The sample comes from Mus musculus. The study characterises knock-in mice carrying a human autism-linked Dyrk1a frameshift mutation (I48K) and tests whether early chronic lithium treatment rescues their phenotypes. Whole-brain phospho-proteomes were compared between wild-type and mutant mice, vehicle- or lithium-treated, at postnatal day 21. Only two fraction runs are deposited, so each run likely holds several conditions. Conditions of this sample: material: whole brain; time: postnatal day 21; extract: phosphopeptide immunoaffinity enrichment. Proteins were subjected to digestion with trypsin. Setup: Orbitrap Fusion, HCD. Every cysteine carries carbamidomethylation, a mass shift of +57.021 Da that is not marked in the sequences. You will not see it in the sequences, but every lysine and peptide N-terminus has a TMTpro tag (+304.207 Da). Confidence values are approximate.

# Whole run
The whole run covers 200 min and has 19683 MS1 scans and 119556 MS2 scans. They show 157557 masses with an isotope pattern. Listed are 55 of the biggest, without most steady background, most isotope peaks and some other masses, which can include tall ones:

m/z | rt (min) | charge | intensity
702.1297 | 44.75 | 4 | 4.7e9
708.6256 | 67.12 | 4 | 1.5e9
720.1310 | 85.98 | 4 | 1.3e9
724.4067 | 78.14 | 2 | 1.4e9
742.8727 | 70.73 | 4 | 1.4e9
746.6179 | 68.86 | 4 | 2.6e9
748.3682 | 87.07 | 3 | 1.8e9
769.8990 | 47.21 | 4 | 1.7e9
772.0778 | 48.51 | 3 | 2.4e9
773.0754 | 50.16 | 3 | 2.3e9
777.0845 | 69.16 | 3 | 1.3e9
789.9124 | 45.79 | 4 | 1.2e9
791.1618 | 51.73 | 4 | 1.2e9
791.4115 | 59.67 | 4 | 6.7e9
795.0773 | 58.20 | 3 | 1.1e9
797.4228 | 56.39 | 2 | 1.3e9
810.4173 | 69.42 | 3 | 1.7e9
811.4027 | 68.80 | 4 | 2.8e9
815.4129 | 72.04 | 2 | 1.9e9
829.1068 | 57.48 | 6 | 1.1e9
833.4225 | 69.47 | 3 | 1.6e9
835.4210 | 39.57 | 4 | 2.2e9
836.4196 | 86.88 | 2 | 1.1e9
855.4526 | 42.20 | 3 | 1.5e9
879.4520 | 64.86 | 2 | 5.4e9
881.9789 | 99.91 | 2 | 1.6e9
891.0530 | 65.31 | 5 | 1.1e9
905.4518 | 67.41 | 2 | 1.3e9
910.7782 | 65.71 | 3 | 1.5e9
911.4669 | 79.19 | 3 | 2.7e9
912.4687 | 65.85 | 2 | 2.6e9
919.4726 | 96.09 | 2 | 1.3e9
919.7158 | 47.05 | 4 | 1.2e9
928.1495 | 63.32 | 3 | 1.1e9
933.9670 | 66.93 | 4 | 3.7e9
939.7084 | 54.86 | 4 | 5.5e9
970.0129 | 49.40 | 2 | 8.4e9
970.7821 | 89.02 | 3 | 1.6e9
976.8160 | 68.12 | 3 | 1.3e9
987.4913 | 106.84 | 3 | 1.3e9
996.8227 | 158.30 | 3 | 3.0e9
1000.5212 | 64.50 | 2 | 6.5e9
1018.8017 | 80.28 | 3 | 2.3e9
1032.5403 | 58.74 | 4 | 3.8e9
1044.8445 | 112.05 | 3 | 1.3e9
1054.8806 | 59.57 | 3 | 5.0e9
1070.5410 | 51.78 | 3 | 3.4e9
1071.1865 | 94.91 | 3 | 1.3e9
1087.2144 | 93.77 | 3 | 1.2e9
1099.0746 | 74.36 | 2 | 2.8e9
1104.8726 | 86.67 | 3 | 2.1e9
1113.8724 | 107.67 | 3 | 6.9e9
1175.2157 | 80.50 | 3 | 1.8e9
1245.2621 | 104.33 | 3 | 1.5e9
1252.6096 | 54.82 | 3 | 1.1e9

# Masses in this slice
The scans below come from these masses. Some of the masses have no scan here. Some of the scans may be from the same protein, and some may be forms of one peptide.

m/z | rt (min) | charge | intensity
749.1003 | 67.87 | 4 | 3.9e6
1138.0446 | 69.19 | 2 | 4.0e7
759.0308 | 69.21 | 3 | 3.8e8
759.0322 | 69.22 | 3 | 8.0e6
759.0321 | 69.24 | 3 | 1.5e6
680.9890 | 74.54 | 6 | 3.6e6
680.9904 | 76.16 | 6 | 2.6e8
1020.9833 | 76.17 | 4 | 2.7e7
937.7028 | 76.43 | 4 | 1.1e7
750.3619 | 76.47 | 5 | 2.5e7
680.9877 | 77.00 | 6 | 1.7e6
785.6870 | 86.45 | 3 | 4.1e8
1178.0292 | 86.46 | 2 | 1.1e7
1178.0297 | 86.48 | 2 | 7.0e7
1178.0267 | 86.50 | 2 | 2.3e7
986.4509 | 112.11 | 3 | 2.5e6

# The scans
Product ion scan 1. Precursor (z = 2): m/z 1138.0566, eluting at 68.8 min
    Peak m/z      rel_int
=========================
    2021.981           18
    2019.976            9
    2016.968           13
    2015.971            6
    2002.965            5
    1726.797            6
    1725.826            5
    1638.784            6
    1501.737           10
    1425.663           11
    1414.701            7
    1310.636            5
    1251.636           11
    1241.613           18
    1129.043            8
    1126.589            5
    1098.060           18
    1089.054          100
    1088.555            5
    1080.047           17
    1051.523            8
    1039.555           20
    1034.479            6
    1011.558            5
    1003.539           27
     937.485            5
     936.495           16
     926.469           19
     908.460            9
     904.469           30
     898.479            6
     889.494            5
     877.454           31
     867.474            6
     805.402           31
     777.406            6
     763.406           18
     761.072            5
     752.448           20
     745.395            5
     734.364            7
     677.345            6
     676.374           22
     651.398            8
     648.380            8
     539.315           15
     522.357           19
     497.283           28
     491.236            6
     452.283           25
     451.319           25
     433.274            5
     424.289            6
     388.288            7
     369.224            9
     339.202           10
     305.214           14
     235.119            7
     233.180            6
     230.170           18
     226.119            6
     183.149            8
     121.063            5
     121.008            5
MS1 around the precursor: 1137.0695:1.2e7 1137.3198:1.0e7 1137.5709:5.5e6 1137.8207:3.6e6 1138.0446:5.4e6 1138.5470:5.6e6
Ion assignments: y1 +K 451.319, y2 +A 522.357, y3 +E 651.398, y4 +T 752.448, y5 +D 867.474, y6 +S[+79.9663] 1034.479, b1 +F 452.283, b2 +S 539.315, b3 +H 676.374, b4 +S 763.406, b5 +Y 926.469, b6 +L 1039.555, b7 +S 1126.589, b8 +D 1241.613, y6-98 936.495, y7-98 1051.523, y9-98 1251.636, y10-98 1414.701, y11-98 1501.737, y12-98 1638.784, y13-98 1725.826, b4-18 745.395, b5-18 908.460, b9-98 1310.636, b10-98 1425.663, b13-98 1726.797, a1 424.289, a3 648.380, a5 898.479, a6 1011.558, precursor-98^2 1089.054, precursor-18^2 1129.043, whole tag 305.214
Possible sequences:
* FSHSYLSDS[+79.9663]DTEAK [0.90]
From: Unconventional myosin-XVIIIa (Myo18a, Q9JMH9)

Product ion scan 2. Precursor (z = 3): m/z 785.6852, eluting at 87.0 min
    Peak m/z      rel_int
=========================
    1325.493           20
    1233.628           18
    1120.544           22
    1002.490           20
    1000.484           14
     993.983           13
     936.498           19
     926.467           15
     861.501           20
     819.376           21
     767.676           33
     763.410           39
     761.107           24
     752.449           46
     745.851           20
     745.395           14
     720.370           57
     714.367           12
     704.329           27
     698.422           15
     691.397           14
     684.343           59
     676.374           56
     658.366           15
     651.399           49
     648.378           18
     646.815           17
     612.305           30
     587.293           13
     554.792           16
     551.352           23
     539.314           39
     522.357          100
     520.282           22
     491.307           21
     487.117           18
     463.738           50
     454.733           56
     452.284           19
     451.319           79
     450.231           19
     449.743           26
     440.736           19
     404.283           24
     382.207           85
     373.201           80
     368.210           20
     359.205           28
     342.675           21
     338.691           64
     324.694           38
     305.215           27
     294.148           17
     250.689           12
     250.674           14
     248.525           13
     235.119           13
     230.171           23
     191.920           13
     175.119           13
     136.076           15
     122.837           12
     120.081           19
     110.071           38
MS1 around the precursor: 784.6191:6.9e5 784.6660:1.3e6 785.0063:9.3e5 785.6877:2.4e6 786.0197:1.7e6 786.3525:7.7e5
Compared with scan 1, this peptide measures about 79.94 Da heavier. Recurring here: that scan's b2, b3, b4, b5, y1, y2, y3 and y4.
Ion assignments: y1 +K 451.319, y2 +A 522.357, y3 +E 651.399, y4 +T 752.449, b1 +F 452.284, b2 +S 539.314, b3 +H 676.374, b3^2 338.691, b4 +S 763.410, b4^2 382.207, b5 +Y 926.467, b5^2 463.738, b6^2 +L 520.282, y4-17^2 368.210, y6-98 936.498, b3-18 658.366, b4-18 745.395, b4-18^2 373.201, b5-18^2 454.733, b7-98^2 554.792, b8-98^2 612.305, a3 648.378, imm H 110.071, imm F 120.081, imm Y 136.076, whole tag 305.215
Possible sequences:
* FSHSYLS[+79.9663]DS[+79.9663]DTEAK [0.98]
From: Unconventional myosin-XVIIIa (Myo18a, Q9JMH9)

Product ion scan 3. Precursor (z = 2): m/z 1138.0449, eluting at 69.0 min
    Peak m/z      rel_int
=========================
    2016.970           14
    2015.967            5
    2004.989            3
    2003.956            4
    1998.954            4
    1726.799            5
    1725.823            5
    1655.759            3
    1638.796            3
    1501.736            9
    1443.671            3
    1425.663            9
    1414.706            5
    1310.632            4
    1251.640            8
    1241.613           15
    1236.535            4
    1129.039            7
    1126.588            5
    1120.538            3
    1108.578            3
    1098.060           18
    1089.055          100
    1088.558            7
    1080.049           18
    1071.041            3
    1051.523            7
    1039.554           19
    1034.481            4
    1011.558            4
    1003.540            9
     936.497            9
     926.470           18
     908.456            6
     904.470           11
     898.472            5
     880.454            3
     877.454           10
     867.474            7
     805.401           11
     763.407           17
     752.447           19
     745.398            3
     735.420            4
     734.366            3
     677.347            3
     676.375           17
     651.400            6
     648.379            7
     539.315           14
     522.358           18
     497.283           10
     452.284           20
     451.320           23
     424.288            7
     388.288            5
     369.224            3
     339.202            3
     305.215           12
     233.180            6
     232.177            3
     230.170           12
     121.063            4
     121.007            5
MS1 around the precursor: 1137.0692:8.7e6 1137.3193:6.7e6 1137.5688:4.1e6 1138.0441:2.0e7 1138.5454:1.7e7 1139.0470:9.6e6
The same precursor as scan 1 and at about the same time. Shared peaks include scan 1's b7, b8, y1, y2, y3, y4, y5 and y6.
Ion assignments: y1 +K 451.320, y2 +A 522.358, y3 +E 651.400, y4 +T 752.447, y5 +D 867.474, y6 +S[+79.9663] 1034.481, y8 +SD 1236.535, b1 +F 452.284, b2 +S 539.315, b3 +H 676.375, b4 +S 763.407, b5 +Y 926.470, b6 +L 1039.554, b7 +S 1126.588, b8 +D 1241.613, y4-17 735.420, y6-98 936.497, y7-98 1051.523, y9-98 1251.640, y10-98 1414.706, y11-98 1501.736, y12-98 1638.796, y13-98 1725.823, b4-18 745.398, b5-18 908.456, b7-18 1108.578, b9-98 1310.632, b10-98 1425.663, b12-98 1655.759, b13-98 1726.799, a1 424.288, a3 648.379, a5 898.472, a6 1011.558, precursor-98^2 1089.055, precursor-18^2 1129.039, whole tag 305.215
Possible sequences:
* FSHSYLSDS[+79.9663]DTEAK [0.99]
From: Unconventional myosin-XVIIIa (Myo18a, Q9JMH9)

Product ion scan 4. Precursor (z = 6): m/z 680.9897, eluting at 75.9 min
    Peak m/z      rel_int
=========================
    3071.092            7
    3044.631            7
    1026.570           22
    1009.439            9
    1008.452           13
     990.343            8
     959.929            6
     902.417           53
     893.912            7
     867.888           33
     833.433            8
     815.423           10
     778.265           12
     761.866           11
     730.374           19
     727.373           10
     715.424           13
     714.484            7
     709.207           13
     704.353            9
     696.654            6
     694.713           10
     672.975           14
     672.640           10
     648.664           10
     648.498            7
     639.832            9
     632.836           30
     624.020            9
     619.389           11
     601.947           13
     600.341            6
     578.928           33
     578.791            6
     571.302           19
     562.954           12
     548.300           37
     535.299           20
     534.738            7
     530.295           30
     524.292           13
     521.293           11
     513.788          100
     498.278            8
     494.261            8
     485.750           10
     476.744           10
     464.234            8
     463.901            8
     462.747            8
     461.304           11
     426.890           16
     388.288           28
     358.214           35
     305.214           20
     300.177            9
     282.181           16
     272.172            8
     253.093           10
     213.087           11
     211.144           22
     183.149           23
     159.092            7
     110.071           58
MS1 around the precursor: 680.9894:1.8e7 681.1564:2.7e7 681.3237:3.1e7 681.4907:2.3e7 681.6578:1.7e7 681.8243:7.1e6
Ion assignments: y2 +PR 272.172, y6 715.424, y6^2 358.214, y9 +PVD 1026.570, y9^2 513.788, y10^2 +D 571.302, y11^2 +H 639.832, y11^3 426.890, y12^2 +E 704.353, y13^2 +D 761.866, b7^2 534.738, b9^3 +WK 562.954, b14^3 727.373, y4-17 498.278, y16-98^2 902.417, y17-98^2 959.929, y18-98^2 1008.452, b3-98 548.300, b6-98 833.433, b7-98^2 485.750, b8-98^2 578.791, int(PL-28) 183.149, int(PL) 211.144, int(PD) 213.087, int(HD) 253.093, int(PLA) 282.181, int(PLAPD) 494.261, int(WK) 619.389, int(KPLA) 714.484, imm H 110.071, imm W 159.092, whole tag 305.214
Possible sequences:
* SSS[+79.9663]PTSHWKPLAPDPS[+79.9663]DDEHDPVDSISRPR [0.60]
* S[+79.9663]SSPTSHWKPLAPDPS[+79.9663]DDEHDPVDSISRPR [0.20]
* SS[+79.9663]SPTSHWKPLAPDPS[+79.9663]DDEHDPVDSISRPR [0.15]
Same sequence; the site is what is uncertain.
From: Unconventional myosin-XVIIIa (Myo18a, Q9JMH9)

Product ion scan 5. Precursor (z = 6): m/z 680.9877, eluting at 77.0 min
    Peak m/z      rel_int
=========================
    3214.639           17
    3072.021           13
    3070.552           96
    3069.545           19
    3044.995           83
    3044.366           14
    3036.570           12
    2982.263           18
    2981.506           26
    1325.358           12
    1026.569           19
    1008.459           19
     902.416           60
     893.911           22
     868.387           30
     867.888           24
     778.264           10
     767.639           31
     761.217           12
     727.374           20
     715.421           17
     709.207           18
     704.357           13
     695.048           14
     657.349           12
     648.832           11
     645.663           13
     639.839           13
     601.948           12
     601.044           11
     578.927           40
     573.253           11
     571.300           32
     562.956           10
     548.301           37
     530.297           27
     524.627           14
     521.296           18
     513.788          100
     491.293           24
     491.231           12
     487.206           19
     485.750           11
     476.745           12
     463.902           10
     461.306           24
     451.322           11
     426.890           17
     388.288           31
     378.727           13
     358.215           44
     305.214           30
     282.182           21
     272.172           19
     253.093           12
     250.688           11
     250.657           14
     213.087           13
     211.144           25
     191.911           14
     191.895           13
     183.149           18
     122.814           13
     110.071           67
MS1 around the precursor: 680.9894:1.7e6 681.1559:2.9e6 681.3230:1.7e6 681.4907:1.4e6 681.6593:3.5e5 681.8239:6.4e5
Ion assignments: y2 +PR 272.172, y6 715.421, y6^2 358.215, y9 +PVD 1026.569, y9^2 513.788, y10^2 +D 571.300, y11^3 +H 426.890, y12^2 +E 704.357, b9^3 562.956, b14^3 727.374, y16-98^2 902.416, y18-98^2 1008.459, b3-98 548.301, b7-98^2 485.750, int(PLA) 282.182, int(PS[+79.9663]DDEH) 761.217, imm H 110.071, whole tag 305.214
Possible sequences:
* SSS[+79.9663]PTSHWKPLAPDPS[+79.9663]DDEHDPVDSISRPR [0.60]
* SS[+79.9663]SPTSHWKPLAPDPS[+79.9663]DDEHDPVDSISRPR [0.15]
* S[+79.9663]SSPTSHWKPLAPDPS[+79.9663]DDEHDPVDSISRPR [0.10]
Same sequence; the site is what is uncertain.
From: Unconventional myosin-XVIIIa (Myo18a, Q9JMH9)

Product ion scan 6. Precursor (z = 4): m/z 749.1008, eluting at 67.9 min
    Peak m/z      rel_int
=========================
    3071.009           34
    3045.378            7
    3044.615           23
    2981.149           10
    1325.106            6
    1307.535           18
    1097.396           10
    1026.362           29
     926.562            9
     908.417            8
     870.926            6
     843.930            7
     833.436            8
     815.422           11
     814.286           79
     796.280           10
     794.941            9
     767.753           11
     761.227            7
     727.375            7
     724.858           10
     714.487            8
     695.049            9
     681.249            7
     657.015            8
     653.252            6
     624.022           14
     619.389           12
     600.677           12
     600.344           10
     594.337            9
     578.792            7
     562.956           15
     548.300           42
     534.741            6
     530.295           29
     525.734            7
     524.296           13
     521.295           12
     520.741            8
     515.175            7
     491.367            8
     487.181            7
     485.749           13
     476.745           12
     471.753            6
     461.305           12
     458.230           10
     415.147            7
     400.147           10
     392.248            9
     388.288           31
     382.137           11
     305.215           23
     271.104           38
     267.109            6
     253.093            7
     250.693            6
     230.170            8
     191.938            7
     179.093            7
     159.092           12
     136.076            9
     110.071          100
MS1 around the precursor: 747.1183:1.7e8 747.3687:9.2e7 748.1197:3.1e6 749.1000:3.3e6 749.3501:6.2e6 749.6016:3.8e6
Ion assignments: y2 +HD 271.104, y3 +E 400.147, y4 +D 515.175, y7 +PSD 814.286, y9 +PD 1026.362, y10 +A 1097.396, y12 +PL 1307.535, b1 +S 392.248, b7^2 534.741, b9^2 +WK 843.930, b9^3 562.956, b14^3 727.375, y2-18 253.093, y3-18 382.137, y7-18 796.280, b3-98 548.300, b6-98 833.436, b7-98^2 485.749, b7-18^2 525.734, b8-98^2 578.792, b9-98^2 794.941, int(EH) 267.109, int(DPSD) 415.147, int(WK) 619.389, int(PSDDEH) 681.249, int(KPLA) 714.487, imm H 110.071, imm W 159.092, whole tag 305.215
Possible sequences:
* SSS[+79.9663]PTSHWKPLAPDPSDDEHD [0.70]
* SS[+79.9663]SPTSHWKPLAPDPSDDEHD [0.20]
Same sequence; the site is what is uncertain.
From: Unconventional myosin-XVIIIa (Myo18a, Q9JMH9)

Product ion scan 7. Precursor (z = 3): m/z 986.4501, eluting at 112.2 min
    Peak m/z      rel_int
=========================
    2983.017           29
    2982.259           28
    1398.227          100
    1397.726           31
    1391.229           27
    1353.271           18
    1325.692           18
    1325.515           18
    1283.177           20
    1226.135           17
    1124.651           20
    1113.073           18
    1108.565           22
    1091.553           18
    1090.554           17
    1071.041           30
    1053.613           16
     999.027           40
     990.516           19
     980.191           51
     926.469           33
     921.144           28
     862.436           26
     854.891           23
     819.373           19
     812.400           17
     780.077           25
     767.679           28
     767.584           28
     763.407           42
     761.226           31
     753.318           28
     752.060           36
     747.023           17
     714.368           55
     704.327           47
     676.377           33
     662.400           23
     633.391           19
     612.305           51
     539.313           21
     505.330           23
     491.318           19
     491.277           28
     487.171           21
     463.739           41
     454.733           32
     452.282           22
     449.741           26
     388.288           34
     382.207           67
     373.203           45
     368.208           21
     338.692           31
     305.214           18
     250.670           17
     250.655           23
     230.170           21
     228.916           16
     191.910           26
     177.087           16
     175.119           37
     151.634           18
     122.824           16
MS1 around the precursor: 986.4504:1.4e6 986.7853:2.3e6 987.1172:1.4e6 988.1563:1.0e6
Relative to scan 2, the neutral mass is about 602.29 Da heavier. The peaks in common include that scan's b1, b2, b3, b3^2, b4, b4^2, b5 and b5^2. Moved by the same mass: scan 2's y1 to 1053.613 (y7 here), y2 to 1124.651 (y8 here).
Ion assignments: y2 +SA 177.087, y7 1053.613, y8 +A 1124.651, b1 +F 452.282, b2 +S 539.313, b3 +H 676.377, b3^2 338.692, b4 +S 763.407, b4^2 382.207, b5 +Y 926.469, b5^2 463.739, b4-18^2 373.203, b5-18^2 454.733, b7-98 1108.565, b8-98^2 612.305, b10-98^2 753.318, int(EAK) 633.391, whole tag 305.214
Possible sequences:
* FSHSYLS[+79.9663]DS[+79.9663]DTEAKLTETSA [0.95]
From: Unconventional myosin-XVIIIa (Myo18a, Q9JMH9)

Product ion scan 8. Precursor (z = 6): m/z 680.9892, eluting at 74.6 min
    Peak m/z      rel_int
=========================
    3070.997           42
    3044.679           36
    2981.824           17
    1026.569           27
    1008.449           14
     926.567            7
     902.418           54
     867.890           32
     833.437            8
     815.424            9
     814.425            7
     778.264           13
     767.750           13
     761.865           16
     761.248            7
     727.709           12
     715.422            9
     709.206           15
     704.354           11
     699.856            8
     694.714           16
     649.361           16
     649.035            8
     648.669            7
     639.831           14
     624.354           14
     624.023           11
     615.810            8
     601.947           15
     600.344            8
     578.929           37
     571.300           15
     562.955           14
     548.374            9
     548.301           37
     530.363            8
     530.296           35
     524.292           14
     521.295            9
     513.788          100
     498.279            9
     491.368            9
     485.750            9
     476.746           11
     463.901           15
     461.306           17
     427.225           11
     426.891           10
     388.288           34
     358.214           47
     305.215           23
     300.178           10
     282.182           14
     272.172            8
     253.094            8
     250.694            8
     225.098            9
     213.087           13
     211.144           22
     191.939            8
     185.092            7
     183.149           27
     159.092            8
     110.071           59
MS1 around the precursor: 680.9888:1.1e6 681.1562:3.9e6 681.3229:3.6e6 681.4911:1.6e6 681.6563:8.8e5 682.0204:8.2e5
Ion assignments: y2 +PR 272.172, y6 715.422, y6^2 358.214, y9 +PVD 1026.569, y9^2 513.788, y10^2 +D 571.300, y11^2 +H 639.831, y11^3 426.891, y12^2 +E 704.354, y13^2 +D 761.865, b9^3 562.955, y4-17 498.279, y16-98^2 902.418, y18-98^2 1008.449, b3-98 548.301, b6-98 833.437, b7-98^2 485.750, int(PL-28) 183.149, int(PD-28) 185.092, int(PL) 211.144, int(PD) 213.087, int(SH) 225.098, int(HD) 253.094, int(PLA) 282.182, int(KP) 530.363, imm H 110.071, imm W 159.092, whole tag 305.215, y11^3+i 427.225
Possible sequences:
* SSS[+79.9663]PTSHWKPLAPDPS[+79.9663]DDEHDPVDSISRPR [0.55]
* SS[+79.9663]SPTSHWKPLAPDPS[+79.9663]DDEHDPVDSISRPR [0.15]
* S[+79.9663]SSPTSHWKPLAPDPS[+79.9663]DDEHDPVDSISRPR [0.15]
Same sequence; the site is what is uncertain.
From: Unconventional myosin-XVIIIa (Myo18a, Q9JMH9)

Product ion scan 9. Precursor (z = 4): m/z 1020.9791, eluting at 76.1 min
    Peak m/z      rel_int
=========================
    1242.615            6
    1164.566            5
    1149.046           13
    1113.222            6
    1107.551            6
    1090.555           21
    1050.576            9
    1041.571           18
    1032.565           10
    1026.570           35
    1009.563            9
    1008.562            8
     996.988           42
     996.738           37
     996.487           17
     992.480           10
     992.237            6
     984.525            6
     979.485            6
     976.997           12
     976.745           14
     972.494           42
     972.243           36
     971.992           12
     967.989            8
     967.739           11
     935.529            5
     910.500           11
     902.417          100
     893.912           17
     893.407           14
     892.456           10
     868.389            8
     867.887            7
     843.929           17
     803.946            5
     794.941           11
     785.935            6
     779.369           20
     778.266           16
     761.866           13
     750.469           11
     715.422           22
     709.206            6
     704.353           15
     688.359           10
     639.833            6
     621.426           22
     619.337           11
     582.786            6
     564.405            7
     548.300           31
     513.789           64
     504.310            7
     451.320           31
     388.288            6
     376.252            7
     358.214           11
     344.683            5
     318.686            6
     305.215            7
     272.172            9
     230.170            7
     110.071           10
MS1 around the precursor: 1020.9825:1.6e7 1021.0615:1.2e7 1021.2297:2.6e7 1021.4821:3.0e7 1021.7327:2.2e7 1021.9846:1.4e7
Ion assignments: y2 +PR 272.172, y6 715.422, y6^2 358.214, y9 +PVD 1026.570, y9^2 513.789, y11^2 +HD 639.833, y12^2 +E 704.353, y13^2 +D 761.866, b9^2 843.929, b10^2 +P 892.456, b12^2 +LA 984.525, b14^2 +PD 1090.555, y9-18 1008.562, y16-98^2 902.417, y21-98^2 1149.046, b3-98 548.300, b9-98^2 794.941, b12-98^2 935.529, b14-98^2 1041.571, precursor-98^4 996.487, imm H 110.071, whole tag 305.215, precursor-98^4+i 996.738, precursor-98^4+2i 996.988, y9-18+i 1009.563
Possible sequences:
* SSS[+79.9663]PTSHWKPLAPDPS[+79.9663]DDEHDPVDSISRPR [0.55]
* SS[+79.9663]SPTSHWKPLAPDPS[+79.9663]DDEHDPVDSISRPR [0.15]
* S[+79.9663]SSPTSHWKPLAPDPS[+79.9663]DDEHDPVDSISRPR [0.10]
* SSSPTS[+79.9663]HWKPLAPDPS[+79.9663]DDEHDPVDSISRPR [0.05]
Same sequence; the site is what is uncertain.
From: Unconventional myosin-XVIIIa (Myo18a, Q9JMH9)

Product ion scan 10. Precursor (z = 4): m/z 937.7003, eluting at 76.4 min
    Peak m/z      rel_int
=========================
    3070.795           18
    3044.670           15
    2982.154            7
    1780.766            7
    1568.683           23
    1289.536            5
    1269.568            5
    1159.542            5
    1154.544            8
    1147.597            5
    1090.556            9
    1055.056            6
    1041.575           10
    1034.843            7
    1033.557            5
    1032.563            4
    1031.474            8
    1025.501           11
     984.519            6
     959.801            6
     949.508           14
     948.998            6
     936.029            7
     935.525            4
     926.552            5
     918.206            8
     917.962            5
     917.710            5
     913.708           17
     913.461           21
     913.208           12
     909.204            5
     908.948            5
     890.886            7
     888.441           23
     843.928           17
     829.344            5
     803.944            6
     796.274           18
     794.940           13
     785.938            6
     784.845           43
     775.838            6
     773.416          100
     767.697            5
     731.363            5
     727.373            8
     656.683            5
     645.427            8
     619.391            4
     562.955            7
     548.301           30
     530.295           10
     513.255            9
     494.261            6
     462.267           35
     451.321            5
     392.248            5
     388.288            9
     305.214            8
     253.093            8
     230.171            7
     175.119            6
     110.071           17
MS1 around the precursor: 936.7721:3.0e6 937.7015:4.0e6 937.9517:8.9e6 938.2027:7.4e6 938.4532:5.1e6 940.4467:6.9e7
Ion assignments: y1 +R 175.119, y4 +SIS 462.267, y7 +PVD 773.416, y8 +D 888.441, y9 +H 1025.501, y9^2 513.255, y10 +E 1154.544, y11 +D 1269.568, y14 +PSD 1568.683, y14^2 784.845, y16 +PD 1780.766, y16^2 890.886, y19^2 +PLA 1031.474, y25^3 1034.843, b1 +S 392.248, b9^2 843.928, b9^3 562.955, b11^2 +PL 948.998, b12^2 +A 984.519, b12^3 656.683, b14^2 +PD 1090.556, b14^3 727.373, y14-18^2 775.838, b3-98 548.301, b9-98^2 794.940, b12-98^2 935.525, b14-98^2 1041.575, precursor-98^4 913.208, int(HD) 253.093, int(PLAPD) 494.261, int(WK) 619.391, imm H 110.071, whole tag 305.214, precursor-98^4+i 913.461, precursor-98^4+2i 913.708, b12-98^2+i 936.029, b11^2+i 949.508
Possible sequences:
* SSS[+79.9663]PTSHWKPLAPDPSDDEHDPVDSISR [0.60]
* SS[+79.9663]SPTSHWKPLAPDPSDDEHDPVDSISR [0.15]
* SSSPTS[+79.9663]HWKPLAPDPSDDEHDPVDSISR [0.05]
Same sequence; the site is what is uncertain.
From: Unconventional myosin-XVIIIa (Myo18a, Q9JMH9)

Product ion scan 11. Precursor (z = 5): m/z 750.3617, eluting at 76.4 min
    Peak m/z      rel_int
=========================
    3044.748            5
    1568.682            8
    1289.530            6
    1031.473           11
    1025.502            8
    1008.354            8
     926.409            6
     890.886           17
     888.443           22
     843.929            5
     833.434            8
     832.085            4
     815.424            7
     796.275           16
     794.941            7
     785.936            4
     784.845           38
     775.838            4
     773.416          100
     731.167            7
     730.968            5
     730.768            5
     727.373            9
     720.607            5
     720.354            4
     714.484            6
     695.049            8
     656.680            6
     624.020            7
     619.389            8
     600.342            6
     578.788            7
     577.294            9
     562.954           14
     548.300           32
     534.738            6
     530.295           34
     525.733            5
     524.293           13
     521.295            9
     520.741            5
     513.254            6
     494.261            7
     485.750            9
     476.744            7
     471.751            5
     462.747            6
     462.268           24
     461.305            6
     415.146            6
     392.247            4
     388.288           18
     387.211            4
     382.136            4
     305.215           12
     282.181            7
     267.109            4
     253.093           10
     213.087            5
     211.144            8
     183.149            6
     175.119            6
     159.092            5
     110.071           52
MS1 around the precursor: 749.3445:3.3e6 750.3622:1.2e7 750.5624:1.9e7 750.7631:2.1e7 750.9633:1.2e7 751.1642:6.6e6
Ion assignments: y1 +R 175.119, y4 +SIS 462.268, y5 +D 577.294, y7 +PV 773.416, y7^2 387.211, y8 +D 888.443, y9 +H 1025.502, y9^2 513.254, y14 1568.682, y14^2 784.845, y16^2 +PD 890.886, y17^2 +A 926.409, y19^2 +PL 1031.473, y20^3 +K 832.085, b1 +S 392.247, b7^2 534.738, b9^2 +WK 843.929, b9^3 562.954, b12^3 +PLA 656.680, b14^3 +PD 727.373, y14-18^2 775.838, b3-98 548.300, b6-98 833.434, b7-98^2 485.750, b7-18^2 525.733, b8-98^2 578.788, b9-98^2 794.941, precursor-98^5 730.768, int(PL-28) 183.149, int(PL) 211.144, int(PD) 213.087, int(HD) 253.093, int(EH) 267.109, int(PLA) 282.181, int(DEH) 382.136, int(DPSD) 415.146, int(PLAPD) 494.261, int(WK) 619.389, int(KPLA) 714.484, imm H 110.071, imm W 159.092, whole tag 305.215, precursor-98^5+i 730.968, precursor-98^5+2i 731.167
Possible sequences:
* SSS[+79.9663]PTSHWKPLAPDPSDDEHDPVDSISR [0.70]
* SS[+79.9663]SPTSHWKPLAPDPSDDEHDPVDSISR [0.20]
Same sequence; the site is what is uncertain.
From: Unconventional myosin-XVIIIa (Myo18a, Q9JMH9)

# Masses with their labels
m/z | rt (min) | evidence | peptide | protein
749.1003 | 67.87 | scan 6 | SSS[+79.9663]PTSHWKPLAPDPSDDEHD (site uncertain) | Myo18a
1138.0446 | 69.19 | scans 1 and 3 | FSHSYLSDS[+79.9663]DTEAK | Myo18a
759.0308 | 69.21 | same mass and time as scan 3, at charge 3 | FSHSYLSDS[+79.9663]DTEAK | Myo18a
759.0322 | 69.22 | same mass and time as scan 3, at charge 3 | FSHSYLSDS[+79.9663]DTEAK | Myo18a
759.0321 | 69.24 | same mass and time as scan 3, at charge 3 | FSHSYLSDS[+79.9663]DTEAK | Myo18a
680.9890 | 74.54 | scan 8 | SSS[+79.9663]PTSHWKPLAPDPS[+79.9663]DDEHDPVDSISRPR (site uncertain) | Myo18a
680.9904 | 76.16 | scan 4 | SSS[+79.9663]PTSHWKPLAPDPS[+79.9663]DDEHDPVDSISRPR (site uncertain) | Myo18a
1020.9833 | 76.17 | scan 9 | SSS[+79.9663]PTSHWKPLAPDPS[+79.9663]DDEHDPVDSISRPR (site uncertain) | Myo18a
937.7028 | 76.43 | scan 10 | SSS[+79.9663]PTSHWKPLAPDPSDDEHDPVDSISR (site uncertain) | Myo18a
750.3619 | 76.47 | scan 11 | SSS[+79.9663]PTSHWKPLAPDPSDDEHDPVDSISR (site uncertain) | Myo18a
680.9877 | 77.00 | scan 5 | SSS[+79.9663]PTSHWKPLAPDPS[+79.9663]DDEHDPVDSISRPR (site uncertain) | Myo18a
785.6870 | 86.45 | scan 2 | FSHSYLS[+79.9663]DS[+79.9663]DTEAK | Myo18a
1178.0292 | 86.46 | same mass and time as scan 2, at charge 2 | FSHSYLS[+79.9663]DS[+79.9663]DTEAK | Myo18a
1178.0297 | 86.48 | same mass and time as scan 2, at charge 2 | FSHSYLS[+79.9663]DS[+79.9663]DTEAK | Myo18a
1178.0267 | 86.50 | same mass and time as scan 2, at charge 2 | FSHSYLS[+79.9663]DS[+79.9663]DTEAK | Myo18a
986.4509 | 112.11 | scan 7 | FSHSYLS[+79.9663]DS[+79.9663]DTEAKLTETSA | Myo18a

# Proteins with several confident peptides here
- Scans 1, 2, 3, 4, 5, 6, 7, 8, 9, 10 and 11: 5 peptides of Unconventional myosin-XVIIIa (Myo18a, Q9JMH9). These scans cover residues 2001-2050 of its 2050 residues.